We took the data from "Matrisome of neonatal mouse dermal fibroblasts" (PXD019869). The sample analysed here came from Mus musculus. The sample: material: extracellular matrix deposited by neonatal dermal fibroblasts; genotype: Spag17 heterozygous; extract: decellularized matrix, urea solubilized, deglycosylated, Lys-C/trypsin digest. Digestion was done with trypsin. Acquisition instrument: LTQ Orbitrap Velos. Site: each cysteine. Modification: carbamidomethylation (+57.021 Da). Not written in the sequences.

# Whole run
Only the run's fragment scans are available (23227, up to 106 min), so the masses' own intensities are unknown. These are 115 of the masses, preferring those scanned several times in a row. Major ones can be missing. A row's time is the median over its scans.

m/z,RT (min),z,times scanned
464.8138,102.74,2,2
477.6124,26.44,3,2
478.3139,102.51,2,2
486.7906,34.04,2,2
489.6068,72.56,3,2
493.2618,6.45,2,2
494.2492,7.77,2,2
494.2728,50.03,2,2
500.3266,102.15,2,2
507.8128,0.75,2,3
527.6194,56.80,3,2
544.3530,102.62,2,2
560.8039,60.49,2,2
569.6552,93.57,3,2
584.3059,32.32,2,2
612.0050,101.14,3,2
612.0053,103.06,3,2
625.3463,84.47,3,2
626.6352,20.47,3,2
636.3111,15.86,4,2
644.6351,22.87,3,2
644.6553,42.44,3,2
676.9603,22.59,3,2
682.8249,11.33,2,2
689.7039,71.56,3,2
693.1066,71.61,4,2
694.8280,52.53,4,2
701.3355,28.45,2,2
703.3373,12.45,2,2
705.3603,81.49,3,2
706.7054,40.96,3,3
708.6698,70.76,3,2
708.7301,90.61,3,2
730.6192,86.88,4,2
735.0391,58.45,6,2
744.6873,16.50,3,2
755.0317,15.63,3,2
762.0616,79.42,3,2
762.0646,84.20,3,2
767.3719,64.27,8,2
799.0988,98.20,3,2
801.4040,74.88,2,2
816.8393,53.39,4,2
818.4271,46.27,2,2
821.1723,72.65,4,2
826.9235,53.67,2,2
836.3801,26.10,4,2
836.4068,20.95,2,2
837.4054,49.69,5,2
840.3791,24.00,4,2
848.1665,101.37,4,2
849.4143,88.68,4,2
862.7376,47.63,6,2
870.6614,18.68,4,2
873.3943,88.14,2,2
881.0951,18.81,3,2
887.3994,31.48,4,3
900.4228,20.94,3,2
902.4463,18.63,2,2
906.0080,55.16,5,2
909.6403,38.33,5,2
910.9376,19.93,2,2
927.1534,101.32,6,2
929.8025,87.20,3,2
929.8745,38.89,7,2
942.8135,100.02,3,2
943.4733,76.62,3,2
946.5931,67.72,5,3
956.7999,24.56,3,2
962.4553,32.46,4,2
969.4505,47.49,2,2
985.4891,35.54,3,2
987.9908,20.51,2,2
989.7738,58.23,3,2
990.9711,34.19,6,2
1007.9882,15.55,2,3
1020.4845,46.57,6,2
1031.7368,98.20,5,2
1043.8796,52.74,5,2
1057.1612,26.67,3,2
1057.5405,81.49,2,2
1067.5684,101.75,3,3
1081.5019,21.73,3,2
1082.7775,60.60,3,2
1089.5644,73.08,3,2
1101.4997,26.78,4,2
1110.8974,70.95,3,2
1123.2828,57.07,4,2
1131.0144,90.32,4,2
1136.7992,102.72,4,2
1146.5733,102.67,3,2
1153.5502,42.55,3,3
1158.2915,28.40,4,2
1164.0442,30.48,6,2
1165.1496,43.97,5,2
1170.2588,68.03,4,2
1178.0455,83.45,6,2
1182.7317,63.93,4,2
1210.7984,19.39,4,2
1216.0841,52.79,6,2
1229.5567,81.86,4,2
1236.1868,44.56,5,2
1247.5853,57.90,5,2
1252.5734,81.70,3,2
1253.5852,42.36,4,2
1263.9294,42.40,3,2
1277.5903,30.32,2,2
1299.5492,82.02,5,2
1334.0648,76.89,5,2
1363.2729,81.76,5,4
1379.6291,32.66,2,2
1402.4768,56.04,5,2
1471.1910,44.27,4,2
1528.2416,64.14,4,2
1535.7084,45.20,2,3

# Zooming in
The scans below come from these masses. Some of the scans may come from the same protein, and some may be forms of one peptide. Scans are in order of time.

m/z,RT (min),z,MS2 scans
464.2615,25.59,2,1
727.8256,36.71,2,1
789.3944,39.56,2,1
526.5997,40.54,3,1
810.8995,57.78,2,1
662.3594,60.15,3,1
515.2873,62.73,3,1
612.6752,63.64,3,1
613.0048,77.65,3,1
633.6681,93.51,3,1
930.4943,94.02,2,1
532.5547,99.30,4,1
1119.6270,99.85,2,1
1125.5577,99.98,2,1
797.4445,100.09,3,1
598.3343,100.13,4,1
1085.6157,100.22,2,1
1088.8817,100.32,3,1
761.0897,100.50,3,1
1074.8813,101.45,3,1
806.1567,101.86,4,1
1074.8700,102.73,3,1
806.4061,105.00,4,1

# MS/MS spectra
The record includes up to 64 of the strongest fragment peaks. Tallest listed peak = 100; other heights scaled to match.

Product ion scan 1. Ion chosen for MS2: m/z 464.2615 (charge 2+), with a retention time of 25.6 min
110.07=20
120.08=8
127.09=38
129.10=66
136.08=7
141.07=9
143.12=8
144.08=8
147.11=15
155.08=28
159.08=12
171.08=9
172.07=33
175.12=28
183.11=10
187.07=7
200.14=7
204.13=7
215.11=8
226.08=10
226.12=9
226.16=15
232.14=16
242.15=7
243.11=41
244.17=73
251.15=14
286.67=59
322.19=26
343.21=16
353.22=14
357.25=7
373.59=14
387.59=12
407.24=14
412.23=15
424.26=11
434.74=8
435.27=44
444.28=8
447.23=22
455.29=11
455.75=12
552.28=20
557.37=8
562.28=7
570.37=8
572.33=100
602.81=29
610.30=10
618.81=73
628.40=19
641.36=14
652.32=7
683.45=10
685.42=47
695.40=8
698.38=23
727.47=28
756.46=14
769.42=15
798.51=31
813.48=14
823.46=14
Suggested sequence: NGAIHIFR
Probability: 99%
Other possibilities: -
Source protein: Periostin (Postn, Q62009)
Peak labels:
y4	572.33
y4(2+)	286.67
y5	685.42
y3	435.27
b3	243.11
b2	172.07
y1	175.12
y2	322.19
H immonium	110.07
y5(2+)	343.21
y7(2+)	407.24
y7	813.48
y6	756.46
precursor-NH3(2+)	455.75
b3-NH3	226.08
a2	144.08
a3	215.11
F immonium	120.08
internal GAI	242.15
Further peaks fit a co-eluting peptide: KAVAISLPK (2+, m/z 463.81): y1 147.11, b2 200.14, y2 244.17, y3 357.25, y4 444.28, y5 557.37, b6 570.37, y6 628.40, b7 683.45, y7 727.47, y8 798.51

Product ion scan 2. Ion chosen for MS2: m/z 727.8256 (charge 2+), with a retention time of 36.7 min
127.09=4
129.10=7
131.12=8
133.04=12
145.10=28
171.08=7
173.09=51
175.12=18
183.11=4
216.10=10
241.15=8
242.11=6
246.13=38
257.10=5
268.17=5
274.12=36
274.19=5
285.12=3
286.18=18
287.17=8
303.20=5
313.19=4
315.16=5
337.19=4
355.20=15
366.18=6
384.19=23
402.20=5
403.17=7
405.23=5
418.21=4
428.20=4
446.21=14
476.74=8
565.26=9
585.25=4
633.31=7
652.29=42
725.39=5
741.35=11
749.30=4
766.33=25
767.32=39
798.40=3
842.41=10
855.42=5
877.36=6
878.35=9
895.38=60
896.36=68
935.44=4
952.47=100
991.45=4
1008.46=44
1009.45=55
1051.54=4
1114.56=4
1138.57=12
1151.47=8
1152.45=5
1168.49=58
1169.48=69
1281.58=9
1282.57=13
Suggested sequence: TAICIEN[+0.9840]SCMVR
Probability: 90%
Other possibilities: -
Source protein: Periostin (Postn, Q62009)
Peak labels:
y9	1169.48
y7	896.36
y8	1009.45
b2	173.09
y5	652.29
y6	767.32
internal IC-CO	246.13
internal IC	274.12
a2	145.10
b3	286.18
y1	175.12
b4	446.21
y10	1282.57
C(cam) immonium	133.04
y7-H2O	878.35
y4	565.26
y9-H2O	1151.47
internal CIE	403.17
y2	274.19
y9-NH3	1152.45
y3	405.23
b3-H2O	268.17
a4	418.21
y8-H2O	991.45
y9(2+)	585.25
y6-H2O	749.30
b4-H2O	428.20

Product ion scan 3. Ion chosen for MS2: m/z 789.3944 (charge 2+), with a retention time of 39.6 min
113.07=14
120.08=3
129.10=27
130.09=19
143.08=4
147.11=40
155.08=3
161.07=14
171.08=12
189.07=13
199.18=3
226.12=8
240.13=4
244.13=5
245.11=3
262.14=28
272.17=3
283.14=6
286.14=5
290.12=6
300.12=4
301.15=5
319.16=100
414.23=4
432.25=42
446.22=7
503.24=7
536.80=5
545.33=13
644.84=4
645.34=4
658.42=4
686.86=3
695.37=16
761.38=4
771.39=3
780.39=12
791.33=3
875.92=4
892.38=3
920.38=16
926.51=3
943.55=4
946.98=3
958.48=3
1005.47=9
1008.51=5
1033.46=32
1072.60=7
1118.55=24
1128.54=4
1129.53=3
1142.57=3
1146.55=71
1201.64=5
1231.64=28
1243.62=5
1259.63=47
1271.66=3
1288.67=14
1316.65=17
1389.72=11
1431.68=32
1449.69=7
Suggested sequence: GMTSEERELLIGDK
Probability: 99%
Other possibilities: -
Source protein: Periostin (Postn, Q62009)
Peak labels:
y3	319.16
b10	1146.55
b11	1259.63
y4	432.25
y1	147.11
b13	1431.68
b9	1033.46
a11	1231.64
y2	262.14
y1-H2O	129.10
a10	1118.55
y1-NH3	130.09
b12	1316.65
b8	920.38
y12(2+)	695.37
y11	1288.67
a2	161.07
b2	189.07
y5	545.33
precursor-H2O(2+)	780.39
y12	1389.72
a9	1005.47
y9	1072.60
b3	290.12
y2-H2O	244.13
internal IGD	286.14
y10	1201.64
y9(2+)	536.80
y3-H2O	301.15
y11(2+) M+1	645.34
y11(2+)	644.84
y6	658.42
y8	943.55
b10-H2O	1128.54
y4-H2O	414.23
a8	892.38
y2-NH3	245.11
b10-NH3	1129.53
y11-NH3	1271.66

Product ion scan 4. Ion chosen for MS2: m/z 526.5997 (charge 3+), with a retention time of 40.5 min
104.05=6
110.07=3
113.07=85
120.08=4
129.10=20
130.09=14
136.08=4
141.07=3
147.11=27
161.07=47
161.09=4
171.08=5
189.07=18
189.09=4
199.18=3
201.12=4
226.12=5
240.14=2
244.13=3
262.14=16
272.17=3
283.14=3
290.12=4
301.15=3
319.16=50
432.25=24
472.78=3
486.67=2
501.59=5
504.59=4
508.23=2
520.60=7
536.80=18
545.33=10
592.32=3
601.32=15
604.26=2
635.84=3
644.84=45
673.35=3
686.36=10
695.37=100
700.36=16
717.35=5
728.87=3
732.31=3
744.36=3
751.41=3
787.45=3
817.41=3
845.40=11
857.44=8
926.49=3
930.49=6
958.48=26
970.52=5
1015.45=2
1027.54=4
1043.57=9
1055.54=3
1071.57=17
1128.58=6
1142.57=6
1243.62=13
Same neutral mass as scan 3, in a different charge state. The peaks in common include that scan's y1, y2, y3, y4, y5, y9(2+), y11(2+) and y12(2+).
Suggested sequence: GMTSEERELLIGDK
Probability: 99%
Other possibilities: -
Source protein: Periostin (Postn, Q62009)
Peak labels:
y12(2+)	695.37
y3	319.16
a2	161.07
y11(2+)	644.84
y1	147.11
y4	432.25
y1-H2O	129.10
y9(2+)	536.80
b2	189.07
y2	262.14
y10(2+)	601.32
y1-NH3	130.09
y12-H2O(2+)	686.36
y5	545.33
precursor-H2O(3+)	520.60
M immonium	104.05
internal TS-H2O	171.08
internal TS	189.09
b3	290.12
internal TS-CO	161.09
y2-H2O	244.13
y11-H2O(2+)	635.84
y3-H2O	301.15
y10-H2O(2+)	592.32
y7	787.45
b9-H2O(2+)	508.23
b9-H2O	1015.45

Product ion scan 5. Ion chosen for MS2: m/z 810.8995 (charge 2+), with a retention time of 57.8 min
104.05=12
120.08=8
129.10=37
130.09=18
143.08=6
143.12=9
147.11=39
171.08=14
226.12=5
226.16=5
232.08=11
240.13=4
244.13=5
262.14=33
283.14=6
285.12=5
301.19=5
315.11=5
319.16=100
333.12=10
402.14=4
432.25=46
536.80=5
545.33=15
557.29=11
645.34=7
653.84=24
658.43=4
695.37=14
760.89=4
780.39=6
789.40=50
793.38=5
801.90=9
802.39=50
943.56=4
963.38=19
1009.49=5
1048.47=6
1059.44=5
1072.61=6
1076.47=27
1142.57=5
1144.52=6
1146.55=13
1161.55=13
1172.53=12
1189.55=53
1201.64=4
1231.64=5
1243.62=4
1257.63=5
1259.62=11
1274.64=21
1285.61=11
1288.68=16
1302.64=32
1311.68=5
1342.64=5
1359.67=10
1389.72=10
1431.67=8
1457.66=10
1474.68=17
Relative to scan 4, the neutral mass is about 43.01 Da heavier. Shared peaks include that scan's y1, y2, y3, y4, y5, y9(2+) and y12(2+). Moved by the same mass: scan 4's b2 to 232.08, b3 to 333.12.
Suggested sequence: [+43.0058]-GMTSEERELLIGDK
Probability: 85%
Other possibilities: -
Source protein: Periostin (Postn, Q62009)
Peak labels:
y3	319.16
b10	1189.55
precursor-NH3(2+)	802.39
y4	432.25
y1	147.11
y1-H2O	129.10
y2	262.14
b11	1302.64
b9	1076.47
a11	1274.64
b8	963.38
y1-NH3	130.09
b13	1474.68
y11	1288.68
y5	545.33
y12(2+)	695.37
a10	1161.55
M immonium	104.05
b10-NH3	1172.53
b2	232.08
b11-NH3	1285.61
b3	333.12
y12	1389.72
b12	1359.67
b13-NH3	1457.66
precursor-H2O(2+)	801.90
a9	1048.47
y9	1072.61
b9-NH3	1059.44
y2-H2O	244.13
b3-H2O	315.11
b12-NH3	1342.64
y9(2+)	536.80
y10	1201.64
y13(2+)	760.89
y8	943.56
b4-H2O	402.14

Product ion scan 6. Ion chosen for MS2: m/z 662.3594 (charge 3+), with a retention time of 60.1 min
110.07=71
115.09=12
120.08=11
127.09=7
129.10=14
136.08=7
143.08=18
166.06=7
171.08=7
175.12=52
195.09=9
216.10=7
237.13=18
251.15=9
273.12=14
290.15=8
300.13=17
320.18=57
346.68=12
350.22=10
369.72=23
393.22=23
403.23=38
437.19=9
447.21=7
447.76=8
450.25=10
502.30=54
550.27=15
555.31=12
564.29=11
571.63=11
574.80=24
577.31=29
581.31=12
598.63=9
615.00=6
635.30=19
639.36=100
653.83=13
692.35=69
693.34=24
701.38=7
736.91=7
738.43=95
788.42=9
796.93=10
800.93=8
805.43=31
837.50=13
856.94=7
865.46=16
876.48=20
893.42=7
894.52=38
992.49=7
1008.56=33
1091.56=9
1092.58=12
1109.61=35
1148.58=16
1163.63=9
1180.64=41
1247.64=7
Suggested sequence: [+43.0058]-VIHGNQIATNGVVHVIDR
Probability: 90%
Other possibilities: -
Source protein: Periostin (Postn, Q62009)
Peak labels:
y5	639.36
y6	738.43
H immonium	110.07
b6	692.35
y5(2+)	320.18
y4	502.30
y1	175.12
y11	1180.64
y8	894.52
y3	403.23
y10	1109.61
y9	1008.56
b7	805.43
y16(3+)	577.31
b11(2+)	574.80
y6(2+)	369.72
b3	393.22
b8	876.48
b1	143.08
internal VH	237.13
internal GNQ	300.13
b11	1148.58
y16(2+)	865.46
y2-NH3	273.12
y7	837.50
a1	115.09
y10-NH3	1092.58
y10(2+)	555.31
b6(2+)	346.68
b5	564.29
y15(2+)	796.93
internal HVI	350.22
b4	450.25
internal HGNQ	437.19
internal HG	195.09
internal IH	251.15
b10	1091.56
y11-NH3	1163.63
y8(2+)	447.76
y2	290.15
internal TN	216.10
y16-NH3(2+)	856.94
y17(3+)	615.00

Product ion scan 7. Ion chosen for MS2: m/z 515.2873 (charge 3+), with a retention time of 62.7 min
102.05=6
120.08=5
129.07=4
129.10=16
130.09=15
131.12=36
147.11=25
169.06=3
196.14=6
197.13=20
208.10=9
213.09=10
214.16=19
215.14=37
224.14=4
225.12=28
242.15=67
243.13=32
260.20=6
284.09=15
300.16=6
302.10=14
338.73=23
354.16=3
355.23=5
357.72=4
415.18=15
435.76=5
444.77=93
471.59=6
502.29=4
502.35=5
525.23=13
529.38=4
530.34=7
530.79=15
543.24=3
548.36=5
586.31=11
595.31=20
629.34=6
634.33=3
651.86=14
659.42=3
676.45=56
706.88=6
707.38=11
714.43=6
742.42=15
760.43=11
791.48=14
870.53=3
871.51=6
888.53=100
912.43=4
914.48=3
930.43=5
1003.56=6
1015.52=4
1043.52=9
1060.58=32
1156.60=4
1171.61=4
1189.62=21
Suggested sequence: IQIEGDPDFRLIK
Probability: 99%
Other possibilities: -
Source protein: Periostin (Postn, Q62009)
Peak labels:
y7	888.53
y7(2+)	444.77
b2	242.15
y5	676.45
internal IE-CO	215.14
y9	1060.58
internal IE	243.13
b2-NH3	225.12
y1	147.11
y5(2+)	338.73
y10	1189.62
y10(2+)	595.31
a2	214.16
y1-H2O	129.10
internal PDFRLI	742.42
internal EGD-H2O	284.09
y9(2+)	530.79
internal IEGD	415.18
y1-NH3	130.09
internal EGD	302.10
y11(2+)	651.86
y6	791.48
y12-NH3(2+)	707.38
y10-H2O(2+)	586.31
internal DP	213.09
internal FRLI	530.34
y12-H2O(2+)	706.88
internal PDFRL	629.34
internal IEG	300.16
E immonium	102.05
y7-NH3	871.51
y2	260.20
y8	1003.56
F immonium	120.08
b3	355.23
y7-H2O(2+)	435.76
y8(2+)	502.29
y10-H2O	1171.61
b2-H2O	224.14
y4	529.38
y7-H2O	870.53
y5-NH3	659.42

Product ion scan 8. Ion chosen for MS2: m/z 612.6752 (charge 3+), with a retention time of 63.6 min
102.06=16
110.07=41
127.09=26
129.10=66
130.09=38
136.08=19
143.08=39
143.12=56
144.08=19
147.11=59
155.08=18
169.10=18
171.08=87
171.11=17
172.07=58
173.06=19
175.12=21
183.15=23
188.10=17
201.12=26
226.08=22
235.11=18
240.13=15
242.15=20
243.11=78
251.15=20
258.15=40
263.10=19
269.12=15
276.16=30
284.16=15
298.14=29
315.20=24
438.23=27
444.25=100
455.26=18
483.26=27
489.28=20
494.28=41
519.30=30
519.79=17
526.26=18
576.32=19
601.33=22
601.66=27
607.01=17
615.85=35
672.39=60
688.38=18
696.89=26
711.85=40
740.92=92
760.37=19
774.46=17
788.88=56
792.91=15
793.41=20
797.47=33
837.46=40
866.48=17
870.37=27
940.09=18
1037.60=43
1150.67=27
Compared with scan 1, this peptide measures about 908.50 Da heavier. The peaks in common include that scan's b2 and b3. Shifted by that mass, divided by the ion's charge: that scan's y4(2+) to 740.92 (y12(2+) here), y5(2+) to 797.47 (y13(2+) here).
Suggested sequence: NGAIHIFREIIQPAEK
Probability: 99%
Other possibilities: -
Source protein: Periostin (Postn, Q62009)
Peak labels:
y4	444.25
y12(2+)	740.92
b3	243.11
y1-H2O	129.10
y11(2+)	672.39
y1	147.11
b2	172.07
H immonium	110.07
y2-H2O	258.15
y1-NH3	130.09
y10(2+)	615.85
y13(2+)	797.47
y2	276.16
internal PAE	298.14
b12(2+)	696.89
b3-NH3	226.08
internal GAI	242.15
a2	144.08
b10(2+)	576.32
b12-NH3(2+)	688.38
precursor-NH3(3+)	607.01
E immonium	102.06

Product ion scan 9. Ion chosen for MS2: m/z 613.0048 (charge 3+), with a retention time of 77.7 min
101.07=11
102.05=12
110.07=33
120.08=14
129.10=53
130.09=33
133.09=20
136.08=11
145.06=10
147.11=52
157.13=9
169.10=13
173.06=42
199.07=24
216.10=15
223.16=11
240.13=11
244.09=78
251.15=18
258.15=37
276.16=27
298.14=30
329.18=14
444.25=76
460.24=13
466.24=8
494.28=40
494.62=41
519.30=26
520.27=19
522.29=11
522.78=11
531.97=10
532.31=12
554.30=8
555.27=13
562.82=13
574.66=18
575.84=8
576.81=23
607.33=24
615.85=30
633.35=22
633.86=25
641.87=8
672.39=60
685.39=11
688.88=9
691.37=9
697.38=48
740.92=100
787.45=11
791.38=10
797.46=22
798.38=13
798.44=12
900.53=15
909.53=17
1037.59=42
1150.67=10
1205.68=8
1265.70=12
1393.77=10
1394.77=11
Compared with scan 8, this peptide measures about 0.99 Da heavier. Recurring here: that scan's y1, y2, y4, y10(2+), y11(2+), y12(2+) and y13(2+). Shifted by that mass, divided by the ion's charge: that scan's b2 to 173.06, b3 to 244.09, b10(2+) to 576.81, b12(2+) to 697.38.
Suggested sequence: N[+0.9840]GAIHIFREIIQPAEK
Probability: 98%
Other possibilities: -
Source protein: Periostin (Postn, Q62009)
Peak labels:
y12(2+)	740.92
b3	244.09
y4	444.25
y11(2+)	672.39
y1-H2O	129.10
y1	147.11
b12(2+)	697.38
b2	173.06
y2-H2O	258.15
H immonium	110.07
y1-NH3	130.09
internal PAE	298.14
y10(2+)	615.85
y2	276.16
b11(2+) M+1	633.86
b10(2+)	576.81
b11(2+)	633.35
y13(2+)	797.46
b9(2+)	520.27
internal IH	251.15
y15(3+)	574.66
a3	216.10
y3-H2O	329.18
F immonium	120.08
y5-NH3	555.27
internal PA	169.10
b11	1265.70
E immonium	102.05
y13(3+) M+1	532.31
Q immonium	101.07
b12 M+1	1394.77
internal IH-CO	223.16
y6	685.39
y13(3+)	531.97
a2	145.06
b12	1393.77
b12-NH3(2+)	688.88
y5-H2O	554.30

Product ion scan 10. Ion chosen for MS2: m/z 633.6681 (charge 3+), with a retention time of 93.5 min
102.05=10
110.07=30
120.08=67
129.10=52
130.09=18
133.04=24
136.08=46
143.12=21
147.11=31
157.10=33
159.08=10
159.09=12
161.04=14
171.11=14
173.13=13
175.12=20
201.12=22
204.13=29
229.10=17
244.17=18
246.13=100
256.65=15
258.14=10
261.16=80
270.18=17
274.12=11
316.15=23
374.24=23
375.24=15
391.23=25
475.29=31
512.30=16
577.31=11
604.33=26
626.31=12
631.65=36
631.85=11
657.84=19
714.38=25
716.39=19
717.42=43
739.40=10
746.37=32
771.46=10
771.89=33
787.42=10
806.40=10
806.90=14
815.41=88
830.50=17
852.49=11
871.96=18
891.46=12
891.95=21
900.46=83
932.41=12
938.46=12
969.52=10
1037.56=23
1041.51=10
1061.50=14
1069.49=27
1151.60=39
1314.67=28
Suggested sequence: VGLSDLYNGQILETIGGK with a sodium ion in place of a proton (+21.982 Da); the site is not settled
Probability: 90%
Other possibilities: -
Source protein: Periostin (Postn, Q62009)
Peak labels:
y15(2+)	815.41
y17(2+)	900.46
y3	261.16
a2	129.10
Y immonium	136.08
y11	1151.60
b2	157.10
y14(2+)	771.89
y5	475.29
y1	147.11
y2	204.13
y12	1314.67
y13(2+)	714.38
internal LSD	316.15
y4	374.24
y10	1037.56
internal LS	201.12
y17-NH3(2+)	891.95
internal GL-CO	143.12
y12(2+)	657.84
y16(2+)	871.96
y1-NH3	130.09
b3	270.18
internal GL	171.11
y15-NH3(2+)	806.90
internal LS-CO	173.13
y6	626.31
y17-H2O(2+)	891.46
y8	852.49
internal GLS	258.14
y7	739.40
y15-H2O(2+)	806.40

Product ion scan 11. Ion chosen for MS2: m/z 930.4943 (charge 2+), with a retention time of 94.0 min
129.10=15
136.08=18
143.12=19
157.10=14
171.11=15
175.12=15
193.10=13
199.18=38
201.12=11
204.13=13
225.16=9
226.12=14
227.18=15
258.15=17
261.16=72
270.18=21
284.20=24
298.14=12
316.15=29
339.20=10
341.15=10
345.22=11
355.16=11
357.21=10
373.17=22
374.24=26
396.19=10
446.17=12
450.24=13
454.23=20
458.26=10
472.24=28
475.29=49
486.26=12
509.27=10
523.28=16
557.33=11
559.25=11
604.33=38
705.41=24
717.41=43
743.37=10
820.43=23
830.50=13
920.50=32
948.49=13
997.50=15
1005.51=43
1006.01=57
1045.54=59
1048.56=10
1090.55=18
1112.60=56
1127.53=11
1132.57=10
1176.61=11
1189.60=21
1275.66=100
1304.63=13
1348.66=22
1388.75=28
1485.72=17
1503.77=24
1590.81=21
Suggested sequence: VGLSDLYN[-17.0265]GQILETIGGK
Probability: 40%
Other possibilities: VGLSDLYNGQ[-17.0265]ILETIGGK, probability 30%
Positional isomers that this scan does not fully resolve.
Source protein: Periostin (Postn, Q62009), if the peptide is right
Peak labels for the leading candidate:
y12	1275.66
y3	261.16
y11	1112.60
y5	475.29
y7	717.41
y6	604.33
internal IL-CO	199.18
internal LSD	316.15
y13	1388.75
b5	472.24
y4	374.24
y14	1503.77
internal GLSD	373.17
y15	1590.81
b3	270.18
b5-H2O	454.23
internal GL-CO	143.12
Y immonium	136.08
internal GLS	258.15
a2	129.10
internal IL	227.18
internal GL	171.11
b2	157.10
y2	204.13
y8	830.50
internal LSD-H2O	298.14
internal YN[-17.0265]GQ	446.17
internal LS	201.12
internal N[-17.0265]GQI	396.19
b4-H2O	339.20
b4	357.21
y5-NH3	458.26

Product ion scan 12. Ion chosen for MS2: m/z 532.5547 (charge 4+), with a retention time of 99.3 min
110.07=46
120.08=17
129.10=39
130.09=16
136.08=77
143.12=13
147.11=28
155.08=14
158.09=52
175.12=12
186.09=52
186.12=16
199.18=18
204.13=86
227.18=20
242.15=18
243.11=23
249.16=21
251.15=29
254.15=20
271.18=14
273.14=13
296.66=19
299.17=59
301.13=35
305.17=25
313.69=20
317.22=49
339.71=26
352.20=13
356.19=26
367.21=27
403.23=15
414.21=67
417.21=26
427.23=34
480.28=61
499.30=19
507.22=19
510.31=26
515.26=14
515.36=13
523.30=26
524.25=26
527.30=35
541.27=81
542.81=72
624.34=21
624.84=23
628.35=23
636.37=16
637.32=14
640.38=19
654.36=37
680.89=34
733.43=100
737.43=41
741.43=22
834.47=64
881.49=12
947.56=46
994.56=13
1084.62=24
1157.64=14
Suggested sequence: NALQNIILYHLTPGVYIGK
Probability: 99%
Other possibilities: -
Source protein: Periostin (Postn, Q62009)
Peak labels:
y7	733.43
y2	204.13
b5	541.27
Y immonium	136.08
y10(2+)	542.81
internal LYH	414.21
y8	834.47
y4	480.28
b3	299.17
b2	186.09
a2	158.09
y3	317.22
y9	947.56
H immonium	110.07
y13(2+)	737.43
y1-H2O	129.10
b6	654.36
internal YH	301.13
internal ILYH	527.30
b4	427.23
y12(2+)	680.89
internal HL	251.15
y1	147.11
y7(2+)	367.21
b5-NH3	524.25
internal PGVY	417.21
internal LQN	356.19
y10	1084.62
y11(2+) M+1	624.84
internal QN	243.11
y11(2+)	624.34
internal PGV	254.15
internal II	227.18
internal II-CO	199.18
internal LQ	242.15
y1-NH3	130.09
y2-H2O	186.12
y6	636.37
a3	271.18
internal YHLT	515.26
internal PG	155.08
internal YH-CO	273.14
internal HLT	352.20

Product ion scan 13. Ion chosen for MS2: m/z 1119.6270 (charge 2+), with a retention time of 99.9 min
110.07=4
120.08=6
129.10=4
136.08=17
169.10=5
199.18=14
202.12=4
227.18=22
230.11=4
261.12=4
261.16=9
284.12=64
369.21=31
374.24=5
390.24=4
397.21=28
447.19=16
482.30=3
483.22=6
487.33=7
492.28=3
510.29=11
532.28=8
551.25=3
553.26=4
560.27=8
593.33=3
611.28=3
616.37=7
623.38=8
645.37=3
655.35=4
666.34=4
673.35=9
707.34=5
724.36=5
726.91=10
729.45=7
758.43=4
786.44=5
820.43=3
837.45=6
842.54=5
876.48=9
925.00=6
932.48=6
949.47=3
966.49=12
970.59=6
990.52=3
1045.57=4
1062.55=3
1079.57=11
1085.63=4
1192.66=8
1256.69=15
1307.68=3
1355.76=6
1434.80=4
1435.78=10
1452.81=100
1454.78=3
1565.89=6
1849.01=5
Suggested sequence: LLYPADIPVGNDQLLELLNK
Probability: 99%
Other possibilities: -
Source protein: Periostin (Postn, Q62009)
Peak labels:
y13	1452.81
internal PAD	284.12
internal PADI	397.21
b2	227.18
Y immonium	136.08
internal YPAD	447.19
y11	1256.69
a2	199.18
y13-NH3	1435.78
y13(2+)	726.91
y2	261.16
b6	673.35
y16(2+)	876.48
y5	616.37
y4	487.33
y6	729.45
y8	970.59
y14	1565.89
y17(2+)	925.00
internal PVGND	483.22
y12	1355.76
y3	374.24
y7	842.54
b7	786.44
internal PA	169.10
y17	1849.01
b3	390.24
y1-H2O	129.10
b6-H2O	655.35
y13-H2O	1434.80
internal YP	261.12
internal PADIPV	593.33
a6	645.37
internal PVGNDQ	611.28

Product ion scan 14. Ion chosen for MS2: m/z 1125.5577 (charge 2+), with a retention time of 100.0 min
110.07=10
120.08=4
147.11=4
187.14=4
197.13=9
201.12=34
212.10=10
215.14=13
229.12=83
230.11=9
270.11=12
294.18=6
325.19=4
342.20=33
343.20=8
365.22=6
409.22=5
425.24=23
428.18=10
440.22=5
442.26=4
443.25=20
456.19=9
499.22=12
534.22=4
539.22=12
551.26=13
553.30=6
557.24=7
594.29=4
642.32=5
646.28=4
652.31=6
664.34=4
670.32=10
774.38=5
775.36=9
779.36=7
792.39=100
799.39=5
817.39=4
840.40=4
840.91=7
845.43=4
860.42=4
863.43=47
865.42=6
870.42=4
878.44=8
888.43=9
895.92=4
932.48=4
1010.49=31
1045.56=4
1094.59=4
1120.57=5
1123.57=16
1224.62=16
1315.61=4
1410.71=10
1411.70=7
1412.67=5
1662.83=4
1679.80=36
Suggested sequence: DLLTQPGDWTLFAPTNDAFK
Probability: 99%
Other possibilities: -
Source protein: Periostin (Postn, Q62009)
Peak labels:
y7	792.39
b2	229.12
y8	863.43
y15	1679.80
a2	201.12
b3	342.20
y9	1010.49
b4-H2O	425.24
b4	443.25
y10	1123.57
y11	1224.62
internal LT	215.14
internal PGD	270.11
internal PTNDA	499.22
internal PTND	428.18
internal PGDWTL	670.32
internal TQ-H2O	212.10
y12	1410.71
internal PGDW	456.19
internal TQ	230.11
internal LT-H2O	197.13
y7-NH3	775.36
internal PGDWT	557.24
y3	365.22
y2	294.18
b5-H2O	553.30
y7-H2O	774.38
y16-NH3(2+)	895.92
internal LT-CO	187.14
y1	147.11
F immonium	120.08
y5	594.29
internal PTNDAF	646.28
b8	840.40

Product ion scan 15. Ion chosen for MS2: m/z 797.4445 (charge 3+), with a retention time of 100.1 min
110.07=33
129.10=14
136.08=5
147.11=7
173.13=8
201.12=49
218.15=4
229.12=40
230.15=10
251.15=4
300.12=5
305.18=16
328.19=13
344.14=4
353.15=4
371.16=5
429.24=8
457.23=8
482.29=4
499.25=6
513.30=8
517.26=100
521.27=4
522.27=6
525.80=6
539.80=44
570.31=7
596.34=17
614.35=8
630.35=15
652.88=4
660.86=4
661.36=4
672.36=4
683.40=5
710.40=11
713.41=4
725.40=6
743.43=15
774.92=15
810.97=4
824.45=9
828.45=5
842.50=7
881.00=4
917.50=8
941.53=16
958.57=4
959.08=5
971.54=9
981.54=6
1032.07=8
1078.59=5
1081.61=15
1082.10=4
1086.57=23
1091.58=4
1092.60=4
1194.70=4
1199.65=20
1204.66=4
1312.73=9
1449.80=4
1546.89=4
Suggested sequence: DIVTKN[+0.9840]GVIHLIDEVLIPDSAK
Probability: 99%
Other possibilities: -
Source protein: Periostin (Postn, Q62009)
Peak labels:
y5	517.26
a2	201.12
b10(2+)	539.80
b2	229.12
H immonium	110.07
y10	1086.57
y11	1199.65
b11(2+)	596.34
b9	941.53
y3	305.18
b14(2+)	774.92
y7	743.43
y20(2+)	1081.61
y6	630.35
y1-H2O	129.10
b3	328.19
b13(2+)	710.40
internal TK	230.15
b15(2+)	824.45
y12	1312.73
y9	971.54
y17(2+)	917.50
y19(2+)	1032.07
internal IDEV	457.23
b4	429.24
y1	147.11
y8	842.50
y5-H2O	499.25
y13(2+)	725.40
y18(2+)	981.54
internal PDS	300.12
internal PDSA	371.16
b10	1078.59
b8	828.45
b16(2+)	881.00
b12(2+)	652.88
y2	218.15
internal IH	251.15
b6	672.36
y13	1449.80
internal DEV	344.14

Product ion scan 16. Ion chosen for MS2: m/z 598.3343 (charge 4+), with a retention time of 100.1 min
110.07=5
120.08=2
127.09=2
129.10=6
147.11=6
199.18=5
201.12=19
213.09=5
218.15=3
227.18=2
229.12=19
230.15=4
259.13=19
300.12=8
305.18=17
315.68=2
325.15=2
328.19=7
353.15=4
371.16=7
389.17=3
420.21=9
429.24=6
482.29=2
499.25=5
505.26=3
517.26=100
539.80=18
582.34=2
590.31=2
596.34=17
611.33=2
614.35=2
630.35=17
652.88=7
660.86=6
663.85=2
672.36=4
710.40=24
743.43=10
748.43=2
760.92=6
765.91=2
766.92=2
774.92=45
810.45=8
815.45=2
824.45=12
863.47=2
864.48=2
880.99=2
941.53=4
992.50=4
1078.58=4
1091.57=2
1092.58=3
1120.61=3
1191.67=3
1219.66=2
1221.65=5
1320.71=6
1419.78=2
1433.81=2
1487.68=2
The same neutral mass as scan 15, at another charge and at about the same time. The peaks in common include that scan's b15(2+), b16(2+), y1, y2, y3, y5, y6 and y7.
Suggested sequence: DIVTKN[+0.9840]GVIHLIDEVLIPDSAK
Probability: 98%
Other possibilities: -
Source protein: Periostin (Postn, Q62009)
Peak labels:
y5	517.26
b14(2+)	774.92
b13(2+)	710.40
y5(2+)	259.13
b2	229.12
a2	201.12
b10(2+)	539.80
y3	305.18
b11(2+)	596.34
y6	630.35
b15(2+)	824.45
y7	743.43
y4	420.21
internal PDS	300.12
b3	328.19
internal PDSA	371.16
b12(2+)	652.88
y1-H2O	129.10
b4	429.24
y1	147.11
internal PD	213.09
y5-H2O	499.25
internal LI-CO	199.18
H immonium	110.07
internal TK	230.15
b9	941.53
b10	1078.58
b6	672.36
y2	218.15
b11	1191.67
internal LI	227.18
b15-H2O(2+)	815.45
y6(2+)	315.68
b16(2+)	880.99
b13	1419.78
b14-H2O(2+)	765.91

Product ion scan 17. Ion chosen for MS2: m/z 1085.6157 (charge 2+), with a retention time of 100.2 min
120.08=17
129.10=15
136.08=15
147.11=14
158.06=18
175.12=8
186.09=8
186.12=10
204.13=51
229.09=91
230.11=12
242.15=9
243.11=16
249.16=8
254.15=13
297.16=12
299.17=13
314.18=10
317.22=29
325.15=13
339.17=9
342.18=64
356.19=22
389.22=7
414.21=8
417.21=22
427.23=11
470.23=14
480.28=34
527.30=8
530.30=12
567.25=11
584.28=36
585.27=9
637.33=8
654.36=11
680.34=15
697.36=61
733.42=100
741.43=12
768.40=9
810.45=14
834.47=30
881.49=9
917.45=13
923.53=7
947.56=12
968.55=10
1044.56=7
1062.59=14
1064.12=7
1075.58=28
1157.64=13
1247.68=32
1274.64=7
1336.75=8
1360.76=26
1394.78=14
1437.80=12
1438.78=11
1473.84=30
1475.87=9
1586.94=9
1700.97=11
Compared with scan 12, this peptide measures about 43.03 Da heavier. Shared peaks include scan 12's y1, y2, y3, y4, y7, y8 and y9.
Suggested sequence: [+43.0058]-NALQNIILYHLTPGVYIGK
Probability: 90%
Other possibilities: -
Source protein: Periostin (Postn, Q62009)
Peak labels:
y7	733.42
b2	229.09
b3	342.18
b6	697.36
y2	204.13
b5	584.28
y4	480.28
y11	1247.68
y13	1473.84
y8	834.47
y3	317.22
y12	1360.76
internal LQN	356.19
internal PGVY	417.21
b1	158.06
internal QN	243.11
Y immonium	136.08
y1-H2O	129.10
b6-NH3	680.34
b7	810.45
y1	147.11
b4	470.23
internal PGV	254.15
b3-NH3	325.15
internal PGVYI	530.30
b12	1437.80
y9	947.56
b5-NH3	567.25
internal ALQN	427.23
y15	1700.97
a3	314.18
y2-H2O	186.12
internal LQ	242.15
y14	1586.94
internal LYH	414.21
internal ILYH	527.30
b11	1336.75
b8	923.53

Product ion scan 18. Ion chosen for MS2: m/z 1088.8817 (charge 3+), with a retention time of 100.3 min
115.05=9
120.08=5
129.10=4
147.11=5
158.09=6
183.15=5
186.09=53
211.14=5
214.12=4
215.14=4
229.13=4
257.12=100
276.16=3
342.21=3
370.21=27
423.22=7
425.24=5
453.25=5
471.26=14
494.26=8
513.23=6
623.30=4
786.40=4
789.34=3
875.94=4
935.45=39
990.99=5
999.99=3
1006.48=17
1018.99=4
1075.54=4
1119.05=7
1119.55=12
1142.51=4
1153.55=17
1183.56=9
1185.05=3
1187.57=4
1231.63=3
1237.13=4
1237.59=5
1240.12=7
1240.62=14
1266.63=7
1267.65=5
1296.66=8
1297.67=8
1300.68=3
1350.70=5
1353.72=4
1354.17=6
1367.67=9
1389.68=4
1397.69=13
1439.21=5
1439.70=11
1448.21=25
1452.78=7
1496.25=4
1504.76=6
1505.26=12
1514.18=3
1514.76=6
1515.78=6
Suggested sequence: [+43.0058]-AAAITSDLLESLGRDGHFTLFAPTNEAFEK
Probability: 90%
Other possibilities: -
Source protein: Periostin (Postn, Q62009)
Peak labels:
b3	257.12
b2	186.09
y8	935.45
b4	370.21
y26(2+)	1448.21
y10	1153.55
y9	1006.48
y22(2+) M+1	1240.62
b5	471.26
y25(2+)	1397.69
y27(2+) M+1	1505.26
y20(2+) M+1	1119.55
y26-NH3(2+)	1439.70
y12	1367.67
y21(2+)	1183.56
b1	115.05
y4	494.26
y23(2+)	1296.66
y20(2+)	1119.05
y22(2+)	1240.12
y11	1266.63
y3	423.22
a2	158.09
y24(2+)	1354.17
y13 M+1	1515.78
internal PTNEA	513.23
y27(2+)	1504.76
y13	1514.76
y26-H2O(2+)	1439.21
y1	147.11
b19-H2O(2+)	990.99
b13-H2O	1267.65
b5-H2O	453.25
F immonium	120.08
a3	229.13
y1-H2O	129.10
b17(2+)	875.94
y18(2+)	1018.99
internal IT	215.14
y5	623.30
y19(2+)	1075.54
y27-NH3(2+)	1496.25
b8	786.40
y2	276.16
b19(2+)	999.99
a4	342.21

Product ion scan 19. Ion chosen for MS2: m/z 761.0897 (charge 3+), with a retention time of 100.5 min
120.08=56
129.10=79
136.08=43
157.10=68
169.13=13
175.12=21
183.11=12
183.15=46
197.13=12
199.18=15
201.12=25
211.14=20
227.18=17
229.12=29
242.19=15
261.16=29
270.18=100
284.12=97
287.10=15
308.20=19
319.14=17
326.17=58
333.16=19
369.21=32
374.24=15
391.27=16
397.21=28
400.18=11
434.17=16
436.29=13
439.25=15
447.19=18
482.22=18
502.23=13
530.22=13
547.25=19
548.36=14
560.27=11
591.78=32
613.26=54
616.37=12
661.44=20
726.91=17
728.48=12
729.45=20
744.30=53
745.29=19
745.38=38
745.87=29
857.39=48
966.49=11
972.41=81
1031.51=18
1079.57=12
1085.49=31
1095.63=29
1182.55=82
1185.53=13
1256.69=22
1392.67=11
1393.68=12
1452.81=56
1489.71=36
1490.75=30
Suggested sequence: [+43.0058]-LLYPADIPVGNDQLLELLNK
Probability: 40%
Other possibilities: -
Source protein: Periostin (Postn, Q62009), if the peptide is right
Peak labels:
b2	270.18
internal PAD	284.12
a1	129.10
b1	157.10
internal DIP	326.17
y13	1452.81
Y immonium	136.08
y2	261.16
internal PADI	397.21
y11	1256.69
y6	729.45
internal YPAD	447.19
y13(2+)	726.91
a2	242.19
y3	374.24
internal GND	287.10
y5	616.37

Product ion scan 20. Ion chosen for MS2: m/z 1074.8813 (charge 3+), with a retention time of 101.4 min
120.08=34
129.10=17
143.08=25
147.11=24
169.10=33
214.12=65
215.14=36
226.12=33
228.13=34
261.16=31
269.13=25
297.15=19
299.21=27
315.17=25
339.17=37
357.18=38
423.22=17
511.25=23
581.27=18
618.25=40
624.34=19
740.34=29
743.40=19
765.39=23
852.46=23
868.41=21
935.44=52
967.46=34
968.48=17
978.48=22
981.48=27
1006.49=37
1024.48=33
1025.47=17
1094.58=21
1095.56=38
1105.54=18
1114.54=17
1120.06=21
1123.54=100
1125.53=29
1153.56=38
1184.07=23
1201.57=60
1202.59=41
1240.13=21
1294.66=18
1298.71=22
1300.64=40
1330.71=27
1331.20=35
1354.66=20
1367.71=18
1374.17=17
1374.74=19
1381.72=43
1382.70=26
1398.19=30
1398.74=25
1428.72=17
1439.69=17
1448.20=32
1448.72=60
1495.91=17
Suggested sequence: AAAITSDLLESLGR[+0.9840]DGHFTLFAPTNEAFEK
Probability: 35%
Other possibilities: -
Source protein: Periostin (Postn, Q62009), if the peptide is right
Peak labels:
b3	214.12
y26(2+)	1448.72
y8	935.44
b14-H2O	1381.72
b25(2+)	1300.64
y10	1153.56
y9	1006.49
F immonium	120.08
y25(2+)	1398.19
b14-NH3	1382.70
b2	143.08
y1	147.11
y21(2+)	1184.07
y24(2+)	1354.66
b8	743.40
y12	1367.71
y3	423.22
y26-H2O(2+)	1439.69
y1-H2O	129.10

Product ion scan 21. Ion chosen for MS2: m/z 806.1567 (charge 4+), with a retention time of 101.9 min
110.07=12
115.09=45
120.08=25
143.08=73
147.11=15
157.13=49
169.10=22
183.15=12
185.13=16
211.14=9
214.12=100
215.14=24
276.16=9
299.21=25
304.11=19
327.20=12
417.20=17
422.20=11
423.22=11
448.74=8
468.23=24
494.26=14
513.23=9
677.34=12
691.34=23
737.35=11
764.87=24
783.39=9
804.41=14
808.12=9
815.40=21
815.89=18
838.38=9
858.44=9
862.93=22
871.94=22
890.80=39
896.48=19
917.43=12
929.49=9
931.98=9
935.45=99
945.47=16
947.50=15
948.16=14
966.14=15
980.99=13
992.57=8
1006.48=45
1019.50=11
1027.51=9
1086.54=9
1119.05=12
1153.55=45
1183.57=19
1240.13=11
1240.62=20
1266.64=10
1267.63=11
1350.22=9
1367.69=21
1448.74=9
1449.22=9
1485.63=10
Relative to scan 18, this peptide measures about 43.03 Da lighter. Recurring here: scan 18's y8, y9, y10, y11, y12, y20(2+), y21(2+) and y22(2+).
Suggested sequence: AAAITSDLLESLGRDGHFTLFAPTNEAFEK
Probability: 99%
Other possibilities: -
Source protein: Periostin (Postn, Q62009)
Peak labels:
b3	214.12
y8	935.45
b2	143.08
internal AI-CO	157.13
y10	1153.55
a2	115.09
y9	1006.48
F immonium	120.08
a4	299.21
y8(2+)	468.23
internal IT	215.14
internal AP	169.10
y12	1367.69
y22(2+) M+1	1240.62
internal TSD	304.11
y21(2+)	1183.57
internal ITSD	417.20
internal AI	185.13
y1	147.11
y4	494.26
y8-H2O	917.43
y20(2+)	1119.05
H immonium	110.07
b4	327.20
y22(2+)	1240.13
y6	737.35
y3	423.22
y11	1266.64
internal PTNEA	513.23
y2	276.16
y7	838.38

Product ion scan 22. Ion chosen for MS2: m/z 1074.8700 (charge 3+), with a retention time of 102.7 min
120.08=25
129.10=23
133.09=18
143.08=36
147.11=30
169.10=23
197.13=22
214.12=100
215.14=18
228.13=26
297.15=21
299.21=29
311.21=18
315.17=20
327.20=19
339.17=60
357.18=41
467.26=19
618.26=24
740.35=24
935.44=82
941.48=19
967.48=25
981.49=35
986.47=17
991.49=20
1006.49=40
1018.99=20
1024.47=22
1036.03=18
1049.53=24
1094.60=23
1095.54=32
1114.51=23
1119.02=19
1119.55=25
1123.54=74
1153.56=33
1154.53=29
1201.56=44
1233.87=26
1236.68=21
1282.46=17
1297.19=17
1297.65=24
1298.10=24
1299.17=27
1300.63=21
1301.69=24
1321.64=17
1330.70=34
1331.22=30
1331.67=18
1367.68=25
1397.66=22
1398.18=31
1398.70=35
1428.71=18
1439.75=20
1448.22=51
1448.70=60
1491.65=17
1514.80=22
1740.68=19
Suggested sequence: AAAITSDLLESLGR[+0.9840]DGHFTLFAPTNEAFEK
Probability: 35%
Other possibilities: -
Source protein: Periostin (Postn, Q62009), if the peptide is right
Peak labels:
b3	214.12
y8	935.44
y26(2+)	1448.70
y9	1006.49
b2	143.08
y10	1153.56
y25(2+)	1398.18
y1	147.11
a4	299.21
y12	1367.68
y20(2+)	1119.55
F immonium	120.08
y1-H2O	129.10
b25(2+)	1300.63
b4	327.20

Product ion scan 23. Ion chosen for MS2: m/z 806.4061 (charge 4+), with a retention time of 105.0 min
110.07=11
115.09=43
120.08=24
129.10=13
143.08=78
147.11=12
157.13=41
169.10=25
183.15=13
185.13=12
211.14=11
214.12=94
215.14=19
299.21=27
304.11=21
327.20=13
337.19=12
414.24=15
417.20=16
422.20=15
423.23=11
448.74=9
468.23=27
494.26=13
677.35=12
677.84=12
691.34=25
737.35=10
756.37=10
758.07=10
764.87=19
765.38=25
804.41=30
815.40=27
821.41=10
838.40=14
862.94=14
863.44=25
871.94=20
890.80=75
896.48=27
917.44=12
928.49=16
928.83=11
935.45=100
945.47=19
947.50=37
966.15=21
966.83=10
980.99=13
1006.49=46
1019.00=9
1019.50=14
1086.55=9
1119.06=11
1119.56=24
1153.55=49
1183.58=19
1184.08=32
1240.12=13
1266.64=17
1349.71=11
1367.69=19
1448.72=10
Suggested sequence: AAAITSDLLESLGRDGHFTLFAPTNEAFEK with an M+1 precursor
Probability: 85%
Other possibilities: -
Source protein: Periostin (Postn, Q62009)
Peak labels:
y8	935.45
b3	214.12
b2	143.08
y10	1153.55
y9	1006.49
a2	115.09
internal AI-CO	157.13
y21(2+) M+1	1184.08
y8(2+)	468.23
a4	299.21
internal AP	169.10
F immonium	120.08
y20(2+) M+1	1119.56
internal TSD	304.11
y21(2+)	1183.58
y12	1367.69
internal IT	215.14
y11	1266.64
internal ITSD	417.20
y18(2+) M+1	1019.50
y7	838.40
y1-H2O	129.10
y22(2+)	1240.12
b4	327.20
y4	494.26
y1	147.11
internal AI	185.13
y8-H2O	917.44
y3	423.23
y20(2+)	1119.06
H immonium	110.07
y6	737.35
y18(2+)	1019.00

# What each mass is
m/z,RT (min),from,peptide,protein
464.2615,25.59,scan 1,NGAIHIFR,Postn
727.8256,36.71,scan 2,TAICIEN[+0.9840]SCMVR,Postn
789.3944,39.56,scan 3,GMTSEERELLIGDK,Postn
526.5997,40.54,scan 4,GMTSEERELLIGDK,Postn
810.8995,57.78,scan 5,[+43.0058]-GMTSEERELLIGDK,Postn
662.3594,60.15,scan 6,[+43.0058]-VIHGNQIATNGVVHVIDR,Postn
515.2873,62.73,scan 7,IQIEGDPDFRLIK,Postn
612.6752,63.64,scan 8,NGAIHIFREIIQPAEK,Postn
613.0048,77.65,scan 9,N[+0.9840]GAIHIFREIIQPAEK,Postn
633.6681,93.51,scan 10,VGLSDLYNGQILETIGGK with a sodium ion in place of a proton (+21.982 Da); the site is not settled,Postn
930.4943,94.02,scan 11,VGLSDLYN[-17.0265]GQILETIGGK (only a guess),"Postn, if the peptide is right"
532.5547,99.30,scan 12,NALQNIILYHLTPGVYIGK,Postn
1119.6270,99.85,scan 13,LLYPADIPVGNDQLLELLNK,Postn
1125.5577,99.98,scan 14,DLLTQPGDWTLFAPTNDAFK,Postn
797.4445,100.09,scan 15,DIVTKN[+0.9840]GVIHLIDEVLIPDSAK,Postn
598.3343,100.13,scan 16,DIVTKN[+0.9840]GVIHLIDEVLIPDSAK,Postn
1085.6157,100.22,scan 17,[+43.0058]-NALQNIILYHLTPGVYIGK,Postn
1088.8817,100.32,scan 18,[+43.0058]-AAAITSDLLESLGRDGHFTLFAPTNEAFEK,Postn
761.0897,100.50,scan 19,[+43.0058]-LLYPADIPVGNDQLLELLNK (only a guess),"Postn, if the peptide is right"
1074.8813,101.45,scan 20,AAAITSDLLESLGR[+0.9840]DGHFTLFAPTNEAFEK (only a guess),"Postn, if the peptide is right"
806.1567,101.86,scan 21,AAAITSDLLESLGRDGHFTLFAPTNEAFEK,Postn
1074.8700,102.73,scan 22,AAAITSDLLESLGR[+0.9840]DGHFTLFAPTNEAFEK (only a guess),"Postn, if the peptide is right"
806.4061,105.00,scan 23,AAAITSDLLESLGRDGHFTLFAPTNEAFEK with an M+1 precursor,Postn

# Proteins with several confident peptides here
- Scans 1, 2, 3, 4, 5, 6, 7, 8, 9, 10, 12, 13, 14, 15, 16, 17, 18, 21 and 23: 12 peptides of Periostin (Postn, Q62009). These scans cover residues 213-230, 254-283, 352-373, 440-457, 466-477, 484-499, 525-577, 629-648 and 705-717 of its 838 residues. Scans 11, 19, 20 and 22 may belong here too.